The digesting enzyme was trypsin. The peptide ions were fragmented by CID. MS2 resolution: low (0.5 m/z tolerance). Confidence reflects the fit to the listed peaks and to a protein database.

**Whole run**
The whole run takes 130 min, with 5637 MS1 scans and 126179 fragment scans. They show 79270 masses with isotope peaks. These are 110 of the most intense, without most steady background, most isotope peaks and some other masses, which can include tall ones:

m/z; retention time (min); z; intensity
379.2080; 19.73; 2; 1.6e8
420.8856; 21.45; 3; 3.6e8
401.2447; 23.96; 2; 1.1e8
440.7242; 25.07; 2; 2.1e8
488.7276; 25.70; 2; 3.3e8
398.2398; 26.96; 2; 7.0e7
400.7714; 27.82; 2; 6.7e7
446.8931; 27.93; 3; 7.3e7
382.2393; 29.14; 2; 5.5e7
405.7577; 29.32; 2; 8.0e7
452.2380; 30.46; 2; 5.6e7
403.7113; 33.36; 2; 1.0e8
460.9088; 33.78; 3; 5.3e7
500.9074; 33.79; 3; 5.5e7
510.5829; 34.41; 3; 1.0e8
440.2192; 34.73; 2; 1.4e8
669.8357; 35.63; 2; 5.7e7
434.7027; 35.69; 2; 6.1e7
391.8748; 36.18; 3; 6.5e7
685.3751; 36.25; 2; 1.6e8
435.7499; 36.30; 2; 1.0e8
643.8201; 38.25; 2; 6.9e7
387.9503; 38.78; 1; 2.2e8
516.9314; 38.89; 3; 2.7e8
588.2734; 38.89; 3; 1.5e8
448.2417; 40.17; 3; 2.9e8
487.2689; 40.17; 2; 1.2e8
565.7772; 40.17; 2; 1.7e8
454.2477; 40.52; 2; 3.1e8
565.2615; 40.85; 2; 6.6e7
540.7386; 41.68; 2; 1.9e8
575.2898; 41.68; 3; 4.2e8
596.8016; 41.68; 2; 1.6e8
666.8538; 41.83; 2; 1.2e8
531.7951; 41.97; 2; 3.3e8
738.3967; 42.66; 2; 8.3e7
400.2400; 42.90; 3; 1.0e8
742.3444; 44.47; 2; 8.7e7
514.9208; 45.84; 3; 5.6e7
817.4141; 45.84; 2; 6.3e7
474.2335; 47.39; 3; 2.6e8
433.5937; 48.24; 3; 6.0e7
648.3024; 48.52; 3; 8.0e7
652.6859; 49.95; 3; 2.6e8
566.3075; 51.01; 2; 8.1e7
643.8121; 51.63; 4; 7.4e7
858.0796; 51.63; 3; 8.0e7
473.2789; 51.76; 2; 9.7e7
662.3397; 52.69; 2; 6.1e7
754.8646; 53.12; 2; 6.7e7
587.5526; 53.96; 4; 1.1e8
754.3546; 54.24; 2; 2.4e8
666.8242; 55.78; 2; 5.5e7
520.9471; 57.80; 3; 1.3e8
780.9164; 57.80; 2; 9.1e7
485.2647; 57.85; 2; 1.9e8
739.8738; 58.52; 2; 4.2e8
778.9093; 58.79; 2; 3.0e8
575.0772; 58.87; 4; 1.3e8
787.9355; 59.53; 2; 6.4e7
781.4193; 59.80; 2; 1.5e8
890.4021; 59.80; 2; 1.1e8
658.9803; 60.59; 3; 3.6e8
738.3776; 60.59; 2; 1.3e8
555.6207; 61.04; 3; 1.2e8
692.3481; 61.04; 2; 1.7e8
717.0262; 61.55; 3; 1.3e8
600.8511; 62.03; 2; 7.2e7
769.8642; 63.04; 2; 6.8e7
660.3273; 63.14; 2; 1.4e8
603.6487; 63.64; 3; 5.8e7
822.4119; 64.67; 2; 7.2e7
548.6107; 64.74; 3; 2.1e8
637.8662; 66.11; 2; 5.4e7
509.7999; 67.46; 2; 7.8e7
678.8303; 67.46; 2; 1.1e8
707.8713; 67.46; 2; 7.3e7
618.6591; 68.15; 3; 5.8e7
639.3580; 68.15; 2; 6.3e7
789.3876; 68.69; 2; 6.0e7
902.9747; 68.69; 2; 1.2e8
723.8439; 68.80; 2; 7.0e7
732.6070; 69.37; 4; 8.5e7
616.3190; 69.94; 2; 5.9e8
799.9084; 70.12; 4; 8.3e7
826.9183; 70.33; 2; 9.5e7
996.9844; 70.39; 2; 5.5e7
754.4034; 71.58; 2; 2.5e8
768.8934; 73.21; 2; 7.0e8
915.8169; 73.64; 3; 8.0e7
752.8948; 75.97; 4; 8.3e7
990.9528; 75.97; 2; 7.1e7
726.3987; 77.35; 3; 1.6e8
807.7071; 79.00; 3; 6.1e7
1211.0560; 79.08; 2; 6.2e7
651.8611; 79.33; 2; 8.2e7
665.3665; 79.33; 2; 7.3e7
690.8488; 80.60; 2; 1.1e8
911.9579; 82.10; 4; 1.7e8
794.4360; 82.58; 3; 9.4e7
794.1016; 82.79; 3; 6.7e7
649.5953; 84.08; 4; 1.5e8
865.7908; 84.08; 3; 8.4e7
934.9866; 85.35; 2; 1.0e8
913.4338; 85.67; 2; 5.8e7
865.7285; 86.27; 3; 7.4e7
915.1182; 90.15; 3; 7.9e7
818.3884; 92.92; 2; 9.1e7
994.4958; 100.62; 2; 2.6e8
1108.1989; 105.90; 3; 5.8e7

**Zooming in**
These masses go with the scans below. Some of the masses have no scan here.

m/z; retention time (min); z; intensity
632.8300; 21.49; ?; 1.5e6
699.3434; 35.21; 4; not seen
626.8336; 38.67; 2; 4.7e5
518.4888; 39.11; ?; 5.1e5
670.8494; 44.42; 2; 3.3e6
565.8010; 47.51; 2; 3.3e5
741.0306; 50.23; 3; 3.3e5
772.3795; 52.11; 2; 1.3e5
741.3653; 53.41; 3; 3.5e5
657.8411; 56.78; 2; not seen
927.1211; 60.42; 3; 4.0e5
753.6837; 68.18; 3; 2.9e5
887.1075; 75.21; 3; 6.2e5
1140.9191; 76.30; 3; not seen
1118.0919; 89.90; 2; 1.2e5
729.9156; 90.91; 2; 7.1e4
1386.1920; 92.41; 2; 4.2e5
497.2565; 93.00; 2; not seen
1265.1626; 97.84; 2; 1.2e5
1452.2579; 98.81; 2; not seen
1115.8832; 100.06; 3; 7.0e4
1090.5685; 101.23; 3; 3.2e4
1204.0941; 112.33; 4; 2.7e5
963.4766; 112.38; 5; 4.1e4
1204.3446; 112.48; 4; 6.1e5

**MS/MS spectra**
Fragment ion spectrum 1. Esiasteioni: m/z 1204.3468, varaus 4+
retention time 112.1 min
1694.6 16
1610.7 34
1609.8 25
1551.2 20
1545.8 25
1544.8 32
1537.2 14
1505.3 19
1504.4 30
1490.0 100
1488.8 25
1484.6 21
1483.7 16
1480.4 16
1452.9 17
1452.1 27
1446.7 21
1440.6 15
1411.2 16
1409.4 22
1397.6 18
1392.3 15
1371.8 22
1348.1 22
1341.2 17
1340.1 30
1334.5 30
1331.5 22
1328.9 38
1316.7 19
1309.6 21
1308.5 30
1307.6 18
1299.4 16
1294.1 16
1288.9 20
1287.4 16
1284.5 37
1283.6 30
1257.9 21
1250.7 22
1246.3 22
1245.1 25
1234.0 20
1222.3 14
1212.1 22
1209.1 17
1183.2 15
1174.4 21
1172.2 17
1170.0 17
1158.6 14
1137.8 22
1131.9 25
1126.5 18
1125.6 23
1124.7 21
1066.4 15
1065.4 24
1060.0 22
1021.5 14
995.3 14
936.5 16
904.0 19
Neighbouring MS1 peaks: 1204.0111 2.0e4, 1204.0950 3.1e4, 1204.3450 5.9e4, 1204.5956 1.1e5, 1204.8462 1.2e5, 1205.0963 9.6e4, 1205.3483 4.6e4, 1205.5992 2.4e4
Putative IDs:
- YC(cam)GQLQMIQEQISNLEAQITDVRQEIEC(cam)QNQEYSLLLSIK as its M+1 isotope | 30%
Explained peaks:
y22(2+)	1340.1
y25(2+)	1504.4
y21(2+)	1283.6
b27(2+)	1609.8
b25(2+)	1488.8
y11	1307.6
y8	936.5

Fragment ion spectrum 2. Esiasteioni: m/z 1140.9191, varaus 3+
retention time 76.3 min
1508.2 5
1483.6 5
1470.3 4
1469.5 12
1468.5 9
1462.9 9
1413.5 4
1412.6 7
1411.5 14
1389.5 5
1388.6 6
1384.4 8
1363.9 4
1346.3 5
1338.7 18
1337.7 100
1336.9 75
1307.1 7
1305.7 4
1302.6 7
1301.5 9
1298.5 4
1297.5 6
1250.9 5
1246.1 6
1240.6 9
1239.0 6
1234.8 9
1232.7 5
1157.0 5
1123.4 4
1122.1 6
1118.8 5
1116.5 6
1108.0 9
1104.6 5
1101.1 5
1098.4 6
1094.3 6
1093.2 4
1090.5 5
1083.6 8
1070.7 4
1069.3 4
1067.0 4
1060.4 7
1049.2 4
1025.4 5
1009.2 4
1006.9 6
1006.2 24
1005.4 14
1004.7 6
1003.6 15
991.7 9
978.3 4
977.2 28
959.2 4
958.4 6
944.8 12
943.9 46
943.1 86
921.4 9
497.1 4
Putative IDs:
- RGC(cam)GTPEAEGPLSVGPPPC(cam)LSPGLLGPLPTPSPR | 90%
Explained peaks:
y19(2+)	977.2
b14	1411.5
y20(2+)	1005.4
y9	921.4
b15	1468.5
y13	1301.5
b28(2+)	1384.4
y13 isotope	1302.6
b21(2+)	1060.4
b14 isotope	1412.6
b9	958.4
y22(2+)	1098.4
y14	1388.6
b11-H2O	1094.3
y14 isotope	1389.5

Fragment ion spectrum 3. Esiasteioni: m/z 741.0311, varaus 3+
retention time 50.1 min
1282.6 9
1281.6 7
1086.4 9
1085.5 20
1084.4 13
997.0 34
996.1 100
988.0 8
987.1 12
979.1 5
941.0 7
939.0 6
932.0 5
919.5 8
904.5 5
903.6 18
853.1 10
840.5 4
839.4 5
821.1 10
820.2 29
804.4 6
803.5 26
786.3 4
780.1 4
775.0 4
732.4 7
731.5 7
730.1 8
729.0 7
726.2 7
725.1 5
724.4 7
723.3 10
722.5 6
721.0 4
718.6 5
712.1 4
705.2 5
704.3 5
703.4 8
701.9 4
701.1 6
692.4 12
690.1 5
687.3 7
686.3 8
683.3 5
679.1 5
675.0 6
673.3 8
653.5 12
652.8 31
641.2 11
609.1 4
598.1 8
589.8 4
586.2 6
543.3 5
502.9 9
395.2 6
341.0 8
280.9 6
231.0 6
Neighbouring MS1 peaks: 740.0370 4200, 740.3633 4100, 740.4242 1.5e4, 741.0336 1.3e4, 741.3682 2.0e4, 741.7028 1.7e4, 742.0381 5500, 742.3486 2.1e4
Putative IDs:
- TEGGATVTVKDDQVFSMNPPK | 99%
Explained peaks:
y19(2+)	996.1
y7	820.2
y14(2+)	803.5
y16(2+)	903.6
y19-H2O(2+)	987.1
b14-H2O(2+)	692.4
y7 isotope	821.1
y15(2+)	853.1
y12(2+)	703.4
y6	673.3
y3	341.0
y8	919.5
b7-H2O	598.1
b18(2+)	941.0
b2	231.0
y5	586.2
y17(2+)	939.0
b15(2+)	775.0

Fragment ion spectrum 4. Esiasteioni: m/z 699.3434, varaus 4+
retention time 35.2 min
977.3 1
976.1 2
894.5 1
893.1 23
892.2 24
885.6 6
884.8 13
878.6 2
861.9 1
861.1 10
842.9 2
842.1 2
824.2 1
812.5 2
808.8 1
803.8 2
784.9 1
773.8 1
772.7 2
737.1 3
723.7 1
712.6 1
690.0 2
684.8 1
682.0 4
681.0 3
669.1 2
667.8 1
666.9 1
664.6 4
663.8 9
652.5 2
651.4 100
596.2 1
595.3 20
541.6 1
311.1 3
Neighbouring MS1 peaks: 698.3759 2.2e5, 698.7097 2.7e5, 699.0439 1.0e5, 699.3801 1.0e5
Putative IDs:
- AAAGDGPSASEKEPSAPATEKDLSPPN(deam)AK | 25%
- AAAGDGPSASEKEPSAPATEKDLSPPNAK as its M+1 isotope | 15%
Deamidation and a 13C precursor both add about 1 Da.
Explained peaks (top candidate):
b21(3+)	651.4
y27(3+)	884.8
y26(3+)	861.1

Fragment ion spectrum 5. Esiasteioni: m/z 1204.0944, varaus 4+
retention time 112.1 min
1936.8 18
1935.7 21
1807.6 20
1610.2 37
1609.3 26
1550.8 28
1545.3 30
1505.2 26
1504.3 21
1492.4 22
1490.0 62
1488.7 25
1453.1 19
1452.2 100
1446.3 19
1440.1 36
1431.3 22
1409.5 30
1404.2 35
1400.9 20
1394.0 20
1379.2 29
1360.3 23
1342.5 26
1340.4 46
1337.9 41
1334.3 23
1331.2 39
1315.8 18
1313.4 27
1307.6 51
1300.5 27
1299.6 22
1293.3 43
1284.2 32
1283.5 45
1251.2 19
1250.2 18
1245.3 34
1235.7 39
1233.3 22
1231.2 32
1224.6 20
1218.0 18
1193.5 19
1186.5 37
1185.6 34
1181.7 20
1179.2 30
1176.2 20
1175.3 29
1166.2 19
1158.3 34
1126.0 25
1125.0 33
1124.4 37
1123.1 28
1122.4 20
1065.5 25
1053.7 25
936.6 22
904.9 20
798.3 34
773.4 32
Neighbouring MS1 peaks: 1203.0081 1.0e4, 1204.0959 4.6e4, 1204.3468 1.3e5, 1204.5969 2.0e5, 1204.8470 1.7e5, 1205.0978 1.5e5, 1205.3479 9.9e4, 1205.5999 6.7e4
Putative IDs:
- YC(cam)GQLQMIQEQISNLEAQITDVRQEIEC(cam)QNQEYSLLLSIK | 99%
Explained peaks:
y11	1307.6
y22(2+)	1340.4
y21(2+)	1283.5
b27(2+)	1610.2
y24(2+)	1440.1
y23(2+)	1404.2
y13(2+)	798.3
y7	773.4
b26(2+)	1545.3
b20(2+)	1175.3
b25(2+)	1488.7
y9	1065.5
b23(2+)	1360.3
y8	936.6
y20(2+)	1233.3
b16	1935.7
y25(2+)	1504.3
b9	1122.4
b20-H2O(2+)	1166.2
y10	1193.5
b16 isotope	1936.8

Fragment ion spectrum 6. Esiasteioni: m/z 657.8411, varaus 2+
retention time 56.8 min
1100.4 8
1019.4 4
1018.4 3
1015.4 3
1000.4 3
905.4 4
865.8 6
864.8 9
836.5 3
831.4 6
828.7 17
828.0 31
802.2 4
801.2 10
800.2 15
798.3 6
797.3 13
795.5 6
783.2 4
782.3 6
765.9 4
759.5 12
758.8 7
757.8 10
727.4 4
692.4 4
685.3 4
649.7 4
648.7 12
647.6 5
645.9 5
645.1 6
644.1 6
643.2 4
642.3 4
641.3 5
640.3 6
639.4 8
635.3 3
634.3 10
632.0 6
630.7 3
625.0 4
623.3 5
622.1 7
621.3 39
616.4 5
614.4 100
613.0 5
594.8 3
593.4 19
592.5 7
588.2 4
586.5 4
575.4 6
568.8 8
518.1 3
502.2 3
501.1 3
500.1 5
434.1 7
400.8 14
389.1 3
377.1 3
Putative IDs:
- TLCSIYSLGTTR | 45%
Explained peaks:
y7	797.3
precursor-H2O(2+)	648.7
y6	634.3
y10	1100.4
y4	434.1
y7 isotope	798.3
y6-H2O	616.4
b5-H2O	500.1
b5	518.1
y6 isotope	635.3

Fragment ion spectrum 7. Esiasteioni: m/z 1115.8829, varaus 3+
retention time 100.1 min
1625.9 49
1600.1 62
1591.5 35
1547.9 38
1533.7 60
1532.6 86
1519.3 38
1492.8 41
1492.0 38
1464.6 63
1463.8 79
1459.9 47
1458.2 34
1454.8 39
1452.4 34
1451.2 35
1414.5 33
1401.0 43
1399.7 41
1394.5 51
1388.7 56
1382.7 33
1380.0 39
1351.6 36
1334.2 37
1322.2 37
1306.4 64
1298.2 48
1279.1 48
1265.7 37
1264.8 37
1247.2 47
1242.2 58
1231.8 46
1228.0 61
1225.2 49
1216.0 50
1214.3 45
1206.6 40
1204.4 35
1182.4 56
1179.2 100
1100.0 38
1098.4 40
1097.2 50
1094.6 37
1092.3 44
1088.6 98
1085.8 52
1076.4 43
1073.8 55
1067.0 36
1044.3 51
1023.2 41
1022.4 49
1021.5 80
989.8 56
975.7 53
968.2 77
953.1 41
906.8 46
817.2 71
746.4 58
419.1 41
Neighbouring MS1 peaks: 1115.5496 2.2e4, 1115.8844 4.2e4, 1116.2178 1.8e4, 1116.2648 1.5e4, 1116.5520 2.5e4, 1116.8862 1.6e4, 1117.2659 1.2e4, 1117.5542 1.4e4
Putative IDs:
- EALISSFLQGTSQAVSAQMSESAGFADLVGQSK as its M+1 isotope | 85%
Explained peaks:
b15	1532.6
y10	1021.5
b29(2+)	1463.8
y8	817.2
b32(2+)	1600.1
b15 isotope	1533.7
y7	746.4
b19(2+)	975.7
y10 isotope	1022.4
y29(2+)	1459.9
y18(2+)	906.8
y11	1092.3
y4	419.1
b30(2+)	1492.0
b25(2+)	1264.8
b28(2+)	1414.5

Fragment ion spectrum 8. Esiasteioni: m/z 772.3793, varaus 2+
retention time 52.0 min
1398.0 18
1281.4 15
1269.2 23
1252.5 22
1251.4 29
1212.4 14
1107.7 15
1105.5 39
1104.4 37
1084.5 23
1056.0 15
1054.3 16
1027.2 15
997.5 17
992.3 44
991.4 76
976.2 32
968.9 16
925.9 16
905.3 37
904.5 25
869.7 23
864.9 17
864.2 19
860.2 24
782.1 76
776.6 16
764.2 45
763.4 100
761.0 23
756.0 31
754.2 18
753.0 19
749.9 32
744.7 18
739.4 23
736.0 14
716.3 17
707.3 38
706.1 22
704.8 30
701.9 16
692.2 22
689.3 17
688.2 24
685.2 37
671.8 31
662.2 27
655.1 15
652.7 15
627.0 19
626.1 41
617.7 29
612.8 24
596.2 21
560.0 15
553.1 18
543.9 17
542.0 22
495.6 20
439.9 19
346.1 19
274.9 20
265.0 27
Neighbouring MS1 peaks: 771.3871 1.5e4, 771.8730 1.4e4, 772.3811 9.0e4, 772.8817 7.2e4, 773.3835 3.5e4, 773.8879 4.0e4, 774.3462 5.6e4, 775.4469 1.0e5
Putative IDs:
- EYFLSEIEEEKK | 99%
Explained peaks:
precursor-H2O(2+)	763.4
y8	991.4
precursor-NH3(2+)	764.2
y8 isotope	992.3
y10(2+)	626.1
y9	1104.4
y10 or b10-H2O	1251.4
a2	265.0
y5	662.2
y7	904.5
b10	1269.2
y2 or b2-H2O	274.9
b3	439.9
b7-H2O	864.2
b4	553.1

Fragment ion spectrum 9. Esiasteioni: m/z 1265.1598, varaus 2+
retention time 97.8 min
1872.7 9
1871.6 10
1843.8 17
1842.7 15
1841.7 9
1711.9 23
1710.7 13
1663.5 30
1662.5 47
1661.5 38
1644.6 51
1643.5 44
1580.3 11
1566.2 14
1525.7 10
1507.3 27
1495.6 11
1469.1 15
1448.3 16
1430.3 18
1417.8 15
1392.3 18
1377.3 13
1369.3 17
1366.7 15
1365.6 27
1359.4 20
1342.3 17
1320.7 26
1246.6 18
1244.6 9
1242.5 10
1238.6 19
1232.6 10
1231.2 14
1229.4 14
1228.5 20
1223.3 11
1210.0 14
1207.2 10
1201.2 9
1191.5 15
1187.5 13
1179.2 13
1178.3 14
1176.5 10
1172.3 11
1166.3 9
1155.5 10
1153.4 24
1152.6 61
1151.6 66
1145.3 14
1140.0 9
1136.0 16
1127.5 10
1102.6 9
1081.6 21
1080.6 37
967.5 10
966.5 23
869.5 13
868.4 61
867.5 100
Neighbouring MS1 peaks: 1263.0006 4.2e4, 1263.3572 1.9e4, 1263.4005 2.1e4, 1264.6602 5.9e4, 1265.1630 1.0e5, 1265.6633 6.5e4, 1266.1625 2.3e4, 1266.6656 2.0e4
Putative IDs:
- EELDSLMTDETIANVPILILGN(deam)K | 40%
- EELDSLMTDETIANVPILILGNK as its M+1 isotope | 25%
- EELDSLMTDETIAN(deam)VPILILGNK | 20%
Explained peaks (top candidate):
y11	1152.6
b15 isotope	1662.5
b15	1661.5
y16	1711.9
y10	1081.6
b10-H2O	1145.3

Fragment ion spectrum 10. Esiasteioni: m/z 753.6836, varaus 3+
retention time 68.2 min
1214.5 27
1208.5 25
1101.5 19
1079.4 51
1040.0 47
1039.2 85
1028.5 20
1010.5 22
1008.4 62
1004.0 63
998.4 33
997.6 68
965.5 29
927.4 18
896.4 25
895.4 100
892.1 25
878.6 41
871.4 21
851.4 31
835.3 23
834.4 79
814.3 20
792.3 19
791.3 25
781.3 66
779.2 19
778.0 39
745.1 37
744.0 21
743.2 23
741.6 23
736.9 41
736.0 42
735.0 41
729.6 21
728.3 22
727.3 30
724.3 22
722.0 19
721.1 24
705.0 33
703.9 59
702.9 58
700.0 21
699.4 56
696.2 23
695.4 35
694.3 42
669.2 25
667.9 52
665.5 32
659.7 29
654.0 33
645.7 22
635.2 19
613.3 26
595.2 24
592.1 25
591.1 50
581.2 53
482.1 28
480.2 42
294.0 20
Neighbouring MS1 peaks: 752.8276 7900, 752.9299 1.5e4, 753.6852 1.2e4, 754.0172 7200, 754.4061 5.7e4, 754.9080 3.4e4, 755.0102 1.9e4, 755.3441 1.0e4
Putative IDs:
- YTPSGQSGAAASESLFISNHAY as its M+1 isotope | 40%
- YTPSGQ(deam)SGAAASESLFISNHAY | 40%
Deamidation and a 13C precursor both add about 1 Da.
Explained peaks (top candidate):
b17(2+)	834.4
y20(2+)	997.6
y6 or b15(2+)	703.9
y5	591.1
b8 or b16(2+)	778.0
y5 isotope	592.1
a10	892.1
b7	721.1
b13-H2O(2+)	595.2

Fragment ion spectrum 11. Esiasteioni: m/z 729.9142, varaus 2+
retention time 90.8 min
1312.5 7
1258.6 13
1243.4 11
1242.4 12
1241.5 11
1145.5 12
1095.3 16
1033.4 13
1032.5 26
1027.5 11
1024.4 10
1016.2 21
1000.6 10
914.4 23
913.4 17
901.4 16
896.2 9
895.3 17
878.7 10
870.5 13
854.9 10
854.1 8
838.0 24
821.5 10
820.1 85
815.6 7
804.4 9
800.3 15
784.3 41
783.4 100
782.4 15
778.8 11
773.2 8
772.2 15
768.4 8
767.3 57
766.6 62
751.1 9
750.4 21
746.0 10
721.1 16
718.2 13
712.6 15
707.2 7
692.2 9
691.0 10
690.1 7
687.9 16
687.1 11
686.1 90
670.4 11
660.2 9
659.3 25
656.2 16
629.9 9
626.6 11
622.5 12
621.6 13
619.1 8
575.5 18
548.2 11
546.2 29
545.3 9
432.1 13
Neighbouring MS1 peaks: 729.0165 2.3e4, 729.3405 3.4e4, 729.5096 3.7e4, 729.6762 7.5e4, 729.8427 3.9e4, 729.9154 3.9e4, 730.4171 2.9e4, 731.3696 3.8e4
Putative IDs:
- QQSDEVLTVIKAK | 95%
Explained peaks:
y6	659.3
precursor-H2O(2+)	721.1
b8	901.4
b7	800.3
b7-H2O	782.4
b11	1241.5
y9	1000.6
y6 isotope	660.2
b12	1312.5

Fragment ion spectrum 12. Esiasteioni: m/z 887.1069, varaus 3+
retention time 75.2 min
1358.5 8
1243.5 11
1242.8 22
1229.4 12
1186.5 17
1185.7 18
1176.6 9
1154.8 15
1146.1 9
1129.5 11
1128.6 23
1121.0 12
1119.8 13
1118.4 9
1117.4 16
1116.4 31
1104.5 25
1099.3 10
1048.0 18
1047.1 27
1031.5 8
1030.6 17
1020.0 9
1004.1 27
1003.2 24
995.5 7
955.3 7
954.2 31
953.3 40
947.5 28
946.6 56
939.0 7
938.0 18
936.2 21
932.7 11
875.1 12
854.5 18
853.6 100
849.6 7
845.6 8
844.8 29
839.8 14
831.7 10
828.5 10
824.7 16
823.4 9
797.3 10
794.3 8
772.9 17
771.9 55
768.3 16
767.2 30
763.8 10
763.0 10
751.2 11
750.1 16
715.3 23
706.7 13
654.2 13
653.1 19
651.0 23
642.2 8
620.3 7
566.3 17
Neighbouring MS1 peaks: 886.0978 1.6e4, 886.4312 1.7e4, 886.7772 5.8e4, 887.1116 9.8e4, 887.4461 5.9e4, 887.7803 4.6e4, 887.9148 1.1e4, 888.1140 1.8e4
Putative IDs:
- GIIQHAPNLENIELYWNSYNNR as its M+1 isotope | 90%
Explained peaks:
b15(2+)	853.6
b16(2+)	946.6
b14(2+)	771.9
y7	953.3
y7 isotope	954.2
y8	1116.4
y6	767.2
b18(2+)	1047.1
b12(2+)	651.0
b19(2+)	1128.6
b13(2+)	715.3
b21(2+)	1242.8
y7-NH3	936.2
y5	653.1
b20(2+)	1185.7
y4	566.3
y8 isotope	1117.4
y6 isotope	768.3
y9	1229.4
y8-NH3	1099.3
b20-H2O(2+)	1176.6
y16(2+)	1020.0
y10	1358.5
b6	620.3

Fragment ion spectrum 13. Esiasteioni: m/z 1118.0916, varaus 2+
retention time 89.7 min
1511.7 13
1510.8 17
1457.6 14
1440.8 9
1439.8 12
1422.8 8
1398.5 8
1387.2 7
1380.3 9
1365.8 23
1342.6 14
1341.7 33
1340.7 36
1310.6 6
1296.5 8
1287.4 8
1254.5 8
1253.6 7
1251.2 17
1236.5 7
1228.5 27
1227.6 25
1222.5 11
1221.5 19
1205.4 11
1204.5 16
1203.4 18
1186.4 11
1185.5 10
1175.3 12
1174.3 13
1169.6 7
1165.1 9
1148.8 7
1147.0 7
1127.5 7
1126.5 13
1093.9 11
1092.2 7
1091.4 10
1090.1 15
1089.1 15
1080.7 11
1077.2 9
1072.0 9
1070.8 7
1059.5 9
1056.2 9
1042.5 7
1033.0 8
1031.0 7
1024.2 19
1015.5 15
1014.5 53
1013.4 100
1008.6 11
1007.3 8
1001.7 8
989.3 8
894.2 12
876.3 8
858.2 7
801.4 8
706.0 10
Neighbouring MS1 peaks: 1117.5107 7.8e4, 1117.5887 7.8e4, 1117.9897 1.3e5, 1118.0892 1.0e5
Putative IDs:
- MSFSN(deam)GVAVLTIPDVQISLGGK as its M+1 isotope | 85%
Explained peaks:
y10	1013.4
y10 isotope	1014.5
y13	1340.7
y13 isotope	1341.7
y12	1227.6
b12	1221.5
y15	1510.8
y11	1126.5
y15 isotope	1511.7
y14	1439.8
b9	894.2
b12 isotope	1222.5
y20(2+)	1008.6
b11-NH3	1091.4
y14 isotope	1440.8
b9-H2O	876.3
y8	801.4
b10	1007.3
b10-H2O	989.3
y14-NH3	1422.8
y11 isotope	1127.5

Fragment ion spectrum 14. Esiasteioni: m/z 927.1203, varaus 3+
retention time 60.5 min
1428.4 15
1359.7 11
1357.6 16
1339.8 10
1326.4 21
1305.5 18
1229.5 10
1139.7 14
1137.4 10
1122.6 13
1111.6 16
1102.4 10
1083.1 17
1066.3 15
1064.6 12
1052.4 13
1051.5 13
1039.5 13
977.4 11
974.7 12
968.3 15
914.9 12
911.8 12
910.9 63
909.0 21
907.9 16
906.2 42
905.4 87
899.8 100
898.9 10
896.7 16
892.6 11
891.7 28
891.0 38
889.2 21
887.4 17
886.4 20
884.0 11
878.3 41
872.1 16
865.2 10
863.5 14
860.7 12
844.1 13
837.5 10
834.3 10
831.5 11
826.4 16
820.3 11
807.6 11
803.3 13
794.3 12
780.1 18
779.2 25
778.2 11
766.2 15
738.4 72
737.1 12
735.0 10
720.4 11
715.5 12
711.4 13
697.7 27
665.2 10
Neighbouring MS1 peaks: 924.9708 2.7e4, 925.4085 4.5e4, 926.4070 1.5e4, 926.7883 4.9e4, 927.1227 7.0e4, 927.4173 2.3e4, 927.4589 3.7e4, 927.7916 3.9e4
Putative IDs:
- ELEEISERLEEAGGATSAQIEM(ox)NKK as its M+1 isotope | 90%
Explained peaks:
b24(3+)	878.3
y20(2+)	1083.1
b11	1357.6
y21(2+)	1139.7
y14(2+)	711.4
y19(2+)	1039.5
y9	1064.6
y8	977.4
b15(2+)	807.6
y6	778.2
y5	665.2

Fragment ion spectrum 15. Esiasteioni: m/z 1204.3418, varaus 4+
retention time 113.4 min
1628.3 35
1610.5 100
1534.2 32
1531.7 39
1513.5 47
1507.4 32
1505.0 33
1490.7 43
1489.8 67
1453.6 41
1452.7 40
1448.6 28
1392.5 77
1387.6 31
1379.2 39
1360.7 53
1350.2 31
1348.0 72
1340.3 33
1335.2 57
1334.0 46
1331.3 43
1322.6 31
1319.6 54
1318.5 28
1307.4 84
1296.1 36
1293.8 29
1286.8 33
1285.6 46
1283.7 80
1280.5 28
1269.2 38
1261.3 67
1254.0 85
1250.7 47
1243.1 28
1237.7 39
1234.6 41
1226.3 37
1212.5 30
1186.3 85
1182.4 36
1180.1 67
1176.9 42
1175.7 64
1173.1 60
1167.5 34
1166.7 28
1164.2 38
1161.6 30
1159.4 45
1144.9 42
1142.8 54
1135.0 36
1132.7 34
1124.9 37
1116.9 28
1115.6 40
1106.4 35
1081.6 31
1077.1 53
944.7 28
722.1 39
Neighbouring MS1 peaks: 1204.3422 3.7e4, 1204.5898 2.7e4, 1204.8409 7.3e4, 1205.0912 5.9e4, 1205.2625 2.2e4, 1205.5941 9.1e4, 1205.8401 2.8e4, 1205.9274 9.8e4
Putative IDs: unidentified

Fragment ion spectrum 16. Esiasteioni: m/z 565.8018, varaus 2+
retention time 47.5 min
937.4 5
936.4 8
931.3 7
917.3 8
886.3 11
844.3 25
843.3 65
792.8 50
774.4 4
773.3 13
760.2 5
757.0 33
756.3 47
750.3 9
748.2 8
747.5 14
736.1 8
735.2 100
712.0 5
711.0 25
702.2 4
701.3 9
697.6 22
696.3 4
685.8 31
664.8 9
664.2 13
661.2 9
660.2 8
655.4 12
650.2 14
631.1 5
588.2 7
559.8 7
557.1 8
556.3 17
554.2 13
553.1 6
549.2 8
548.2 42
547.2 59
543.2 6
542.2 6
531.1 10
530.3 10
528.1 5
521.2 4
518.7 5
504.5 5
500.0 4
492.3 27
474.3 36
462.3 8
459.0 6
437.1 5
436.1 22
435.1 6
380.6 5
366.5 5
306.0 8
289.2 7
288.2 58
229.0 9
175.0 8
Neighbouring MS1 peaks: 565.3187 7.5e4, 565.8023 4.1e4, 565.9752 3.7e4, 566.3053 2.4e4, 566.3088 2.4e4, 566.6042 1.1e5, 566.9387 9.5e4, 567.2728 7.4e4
Putative IDs:
- FPGQLNADLR | 85%
Explained peaks:
b8	843.3
y2	288.2
y4	474.3
y9(2+)	492.3
b8 isotope	844.3
y8	886.3
y6	701.3
y1	175.0
y5	588.2
b5	543.2
y6 isotope	702.2

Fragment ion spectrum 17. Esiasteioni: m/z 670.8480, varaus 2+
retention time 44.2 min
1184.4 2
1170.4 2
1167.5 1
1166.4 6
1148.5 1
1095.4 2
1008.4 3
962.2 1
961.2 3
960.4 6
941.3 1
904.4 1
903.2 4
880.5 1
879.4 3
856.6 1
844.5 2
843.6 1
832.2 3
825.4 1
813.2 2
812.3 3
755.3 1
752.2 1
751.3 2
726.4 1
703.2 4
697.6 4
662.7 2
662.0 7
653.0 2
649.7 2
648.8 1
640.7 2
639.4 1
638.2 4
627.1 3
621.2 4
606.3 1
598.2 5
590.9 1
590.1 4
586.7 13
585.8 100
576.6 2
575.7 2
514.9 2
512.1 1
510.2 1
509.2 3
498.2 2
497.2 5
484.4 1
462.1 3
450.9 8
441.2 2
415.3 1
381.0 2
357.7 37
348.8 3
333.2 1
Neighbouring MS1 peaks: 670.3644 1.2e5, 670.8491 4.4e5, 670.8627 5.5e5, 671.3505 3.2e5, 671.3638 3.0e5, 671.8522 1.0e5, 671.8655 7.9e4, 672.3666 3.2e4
Putative IDs:
- (pyro)-QRIQELEQSAR | 99%
Explained peaks:
y8	960.4
b10	1166.4
b5-NH3	621.2
y5	590.1
b5	638.2
y6	703.2
y7	832.2
b8	1008.4
b4	509.2
y8 isotope	961.2
b6	751.3
b10 isotope	1167.5
b6 isotope	752.2
b5 isotope	639.4
y5 isotope	590.9
b4 isotope	510.2

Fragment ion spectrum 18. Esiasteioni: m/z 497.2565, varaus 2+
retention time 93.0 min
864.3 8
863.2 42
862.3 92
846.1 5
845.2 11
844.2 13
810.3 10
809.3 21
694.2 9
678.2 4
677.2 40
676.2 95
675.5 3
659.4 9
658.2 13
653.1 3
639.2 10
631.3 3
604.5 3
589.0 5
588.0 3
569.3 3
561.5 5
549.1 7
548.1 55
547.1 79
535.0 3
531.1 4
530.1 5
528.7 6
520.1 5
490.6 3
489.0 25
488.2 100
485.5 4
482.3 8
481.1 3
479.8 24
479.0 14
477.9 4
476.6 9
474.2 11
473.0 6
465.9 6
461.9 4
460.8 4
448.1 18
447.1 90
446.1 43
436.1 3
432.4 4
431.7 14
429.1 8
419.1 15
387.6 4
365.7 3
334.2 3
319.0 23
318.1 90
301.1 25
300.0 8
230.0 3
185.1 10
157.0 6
Putative IDs:
- ALDFTQWL | 99%
Explained peaks:
precursor-H2O(2+)	488.2
b6	676.2
b7	862.3
b4	447.1
y2	318.1
y4	547.1
y3	446.1
b7 isotope	863.2
b6 isotope	677.2
y6	809.3
b4 isotope	448.1
b6-H2O	658.2
b7-H2O	844.2
b2	185.1
y6 isotope	810.3
y5	694.2
b4-H2O or y3-NH3	429.1
b3	300.0
a2	157.0
a5	520.1

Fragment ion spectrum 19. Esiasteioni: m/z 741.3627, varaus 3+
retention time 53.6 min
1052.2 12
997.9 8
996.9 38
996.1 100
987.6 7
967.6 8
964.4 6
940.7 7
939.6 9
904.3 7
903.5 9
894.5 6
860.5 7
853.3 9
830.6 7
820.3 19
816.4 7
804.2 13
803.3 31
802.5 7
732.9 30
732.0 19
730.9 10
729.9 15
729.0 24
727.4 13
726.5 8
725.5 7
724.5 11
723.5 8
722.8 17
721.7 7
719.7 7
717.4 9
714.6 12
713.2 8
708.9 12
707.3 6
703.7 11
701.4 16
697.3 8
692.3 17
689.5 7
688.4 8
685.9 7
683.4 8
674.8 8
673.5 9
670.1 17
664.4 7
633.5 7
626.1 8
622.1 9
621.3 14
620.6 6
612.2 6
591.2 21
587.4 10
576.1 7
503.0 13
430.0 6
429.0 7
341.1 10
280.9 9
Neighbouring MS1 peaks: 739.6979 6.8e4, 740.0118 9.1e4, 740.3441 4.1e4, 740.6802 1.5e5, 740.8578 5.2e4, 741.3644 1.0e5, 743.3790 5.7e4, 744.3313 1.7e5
Putative IDs:
- TEGGATVTVKDDQVFSMNPPK as its M+1 isotope | 85%
Explained peaks:
y19(2+)	996.1
y14(2+)	803.3
y7	820.3
b14-H2O(2+)	692.3
b14(2+)	701.4
y12(2+)	703.7
y3	341.1
y15(2+)	853.3
y16(2+)	903.5
b8	717.4
y6	673.5
y18(2+)	967.6
b9	816.4

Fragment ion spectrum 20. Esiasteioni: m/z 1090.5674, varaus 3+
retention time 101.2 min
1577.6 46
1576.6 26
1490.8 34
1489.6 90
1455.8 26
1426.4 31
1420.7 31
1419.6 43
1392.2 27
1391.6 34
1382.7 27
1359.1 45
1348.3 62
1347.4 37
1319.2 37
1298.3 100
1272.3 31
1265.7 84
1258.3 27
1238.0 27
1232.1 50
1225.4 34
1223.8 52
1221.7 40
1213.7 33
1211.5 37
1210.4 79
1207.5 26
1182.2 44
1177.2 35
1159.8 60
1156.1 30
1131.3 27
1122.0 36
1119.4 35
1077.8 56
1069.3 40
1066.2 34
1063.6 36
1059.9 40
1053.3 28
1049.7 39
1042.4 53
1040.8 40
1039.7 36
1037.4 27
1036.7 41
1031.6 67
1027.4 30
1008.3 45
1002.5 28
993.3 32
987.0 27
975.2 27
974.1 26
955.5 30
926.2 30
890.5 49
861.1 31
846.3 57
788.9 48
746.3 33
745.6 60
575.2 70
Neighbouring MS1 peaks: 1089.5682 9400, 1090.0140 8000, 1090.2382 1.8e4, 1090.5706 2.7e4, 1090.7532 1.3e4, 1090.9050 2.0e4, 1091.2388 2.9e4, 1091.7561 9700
Putative IDs:
- EVYLQDSFKPLVC(cam)ISPN(deam)ASLFDAVSSLIR | 55%
- EVYLQDSFKPLVC(cam)ISPNASLFDAVSSLIR as its M+1 isotope | 20%
- EVYLQ(deam)DSFKPLVC(cam)ISPNASLFDAVSSLIR | 5%
Explained peaks (top candidate):
y5	575.2
b24(2+)	1348.3
y16(2+)	846.3
b15(2+)	890.5
y15	1577.6
b12	1419.6
y24(2+)	1319.2
b25(2+)	1391.6
y14(2+)	746.3
b12 isotope	1420.7
y17(2+)	926.2
y18(2+)	975.2
b25-H2O(2+)	1382.7
y11 or b10	1207.5

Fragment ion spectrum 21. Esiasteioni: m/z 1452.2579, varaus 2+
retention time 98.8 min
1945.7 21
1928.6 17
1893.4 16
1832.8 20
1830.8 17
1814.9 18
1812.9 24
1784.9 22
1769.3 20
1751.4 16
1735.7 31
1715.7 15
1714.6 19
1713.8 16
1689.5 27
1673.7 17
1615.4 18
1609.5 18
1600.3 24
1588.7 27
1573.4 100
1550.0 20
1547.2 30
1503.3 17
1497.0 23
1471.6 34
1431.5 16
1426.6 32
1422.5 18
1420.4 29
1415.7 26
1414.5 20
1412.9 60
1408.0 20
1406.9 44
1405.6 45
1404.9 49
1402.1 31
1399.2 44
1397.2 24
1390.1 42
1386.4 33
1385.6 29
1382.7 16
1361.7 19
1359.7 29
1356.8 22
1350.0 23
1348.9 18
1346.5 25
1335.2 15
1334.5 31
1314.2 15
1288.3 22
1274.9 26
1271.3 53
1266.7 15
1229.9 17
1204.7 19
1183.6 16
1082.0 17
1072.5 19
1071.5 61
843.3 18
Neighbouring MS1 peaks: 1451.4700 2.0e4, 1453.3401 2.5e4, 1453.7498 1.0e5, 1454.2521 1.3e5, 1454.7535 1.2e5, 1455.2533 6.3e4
Putative IDs: no confident match

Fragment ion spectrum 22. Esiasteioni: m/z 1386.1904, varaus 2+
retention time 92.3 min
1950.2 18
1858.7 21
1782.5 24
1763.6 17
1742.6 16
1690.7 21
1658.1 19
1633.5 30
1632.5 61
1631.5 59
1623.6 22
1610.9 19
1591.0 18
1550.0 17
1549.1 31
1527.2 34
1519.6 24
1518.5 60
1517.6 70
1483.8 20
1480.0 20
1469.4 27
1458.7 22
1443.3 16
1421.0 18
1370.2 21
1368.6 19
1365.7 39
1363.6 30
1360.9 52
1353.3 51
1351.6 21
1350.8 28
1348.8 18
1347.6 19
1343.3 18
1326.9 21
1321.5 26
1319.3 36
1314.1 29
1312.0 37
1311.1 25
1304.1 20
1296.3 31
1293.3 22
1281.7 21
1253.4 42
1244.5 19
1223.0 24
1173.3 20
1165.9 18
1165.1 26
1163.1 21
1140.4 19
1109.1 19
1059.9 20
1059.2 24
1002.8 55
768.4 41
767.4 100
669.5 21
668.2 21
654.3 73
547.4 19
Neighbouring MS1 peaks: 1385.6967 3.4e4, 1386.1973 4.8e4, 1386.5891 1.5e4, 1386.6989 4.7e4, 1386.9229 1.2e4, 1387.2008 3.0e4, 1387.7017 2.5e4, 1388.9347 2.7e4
Putative IDs:
- AGDVVLVIPFQNPEEQDEGWLMGVK as its M+1 isotope | 85%
Explained peaks:
b8	767.4
b7	654.3
y13	1517.6
y14 isotope	1632.5
y13 isotope	1518.5
y14	1631.5
y17(2+)	1002.8
b12	1253.4
b8 isotope	768.4
b13	1350.8
y20(2+)	1165.1
y23(2+)	1321.5
y18(2+)	1059.2
y5	547.4
y15-NH3	1742.6

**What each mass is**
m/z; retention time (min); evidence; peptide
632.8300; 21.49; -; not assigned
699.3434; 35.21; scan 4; AAAGDGPSASEKEPSAPATEKDLSPPN(deam)AK (only a guess)
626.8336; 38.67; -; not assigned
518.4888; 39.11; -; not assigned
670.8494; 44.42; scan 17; (pyro)-QRIQELEQSAR
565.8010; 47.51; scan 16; FPGQLNADLR
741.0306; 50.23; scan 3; TEGGATVTVKDDQVFSMNPPK
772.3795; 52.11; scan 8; EYFLSEIEEEKK
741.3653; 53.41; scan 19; TEGGATVTVKDDQVFSMNPPK as its M+1 isotope
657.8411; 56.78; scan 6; TLCSIYSLGTTR (only a guess)
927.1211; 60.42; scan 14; ELEEISERLEEAGGATSAQIEM(ox)NKK as its M+1 isotope
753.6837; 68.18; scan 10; YTPSGQSGAAASESLFISNHAY as its M+1 isotope (only a guess)
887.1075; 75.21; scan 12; GIIQHAPNLENIELYWNSYNNR as its M+1 isotope
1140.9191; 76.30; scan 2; RGC(cam)GTPEAEGPLSVGPPPC(cam)LSPGLLGPLPTPSPR
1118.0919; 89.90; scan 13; MSFSN(deam)GVAVLTIPDVQISLGGK as its M+1 isotope
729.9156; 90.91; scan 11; QQSDEVLTVIKAK
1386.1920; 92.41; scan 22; AGDVVLVIPFQNPEEQDEGWLMGVK as its M+1 isotope
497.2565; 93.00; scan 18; ALDFTQWL
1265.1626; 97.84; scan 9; EELDSLMTDETIANVPILILGN(deam)K (modification uncertain)
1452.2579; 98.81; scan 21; not assigned
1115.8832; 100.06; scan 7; EALISSFLQGTSQAVSAQMSESAGFADLVGQSK as its M+1 isotope
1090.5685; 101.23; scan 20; EVYLQDSFKPLVC(cam)ISPN(deam)ASLFDAVSSLIR (uncertain)
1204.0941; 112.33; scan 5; YC(cam)GQLQMIQEQISNLEAQITDVRQEIEC(cam)QNQEYSLLLSIK
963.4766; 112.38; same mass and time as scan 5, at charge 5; YC(cam)GQLQMIQEQISNLEAQITDVRQEIEC(cam)QNQEYSLLLSIK
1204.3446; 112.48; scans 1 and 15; YC(cam)GQLQMIQEQISNLEAQITDVRQEIEC(cam)QNQEYSLLLSIK as its M+1 isotope (only a guess)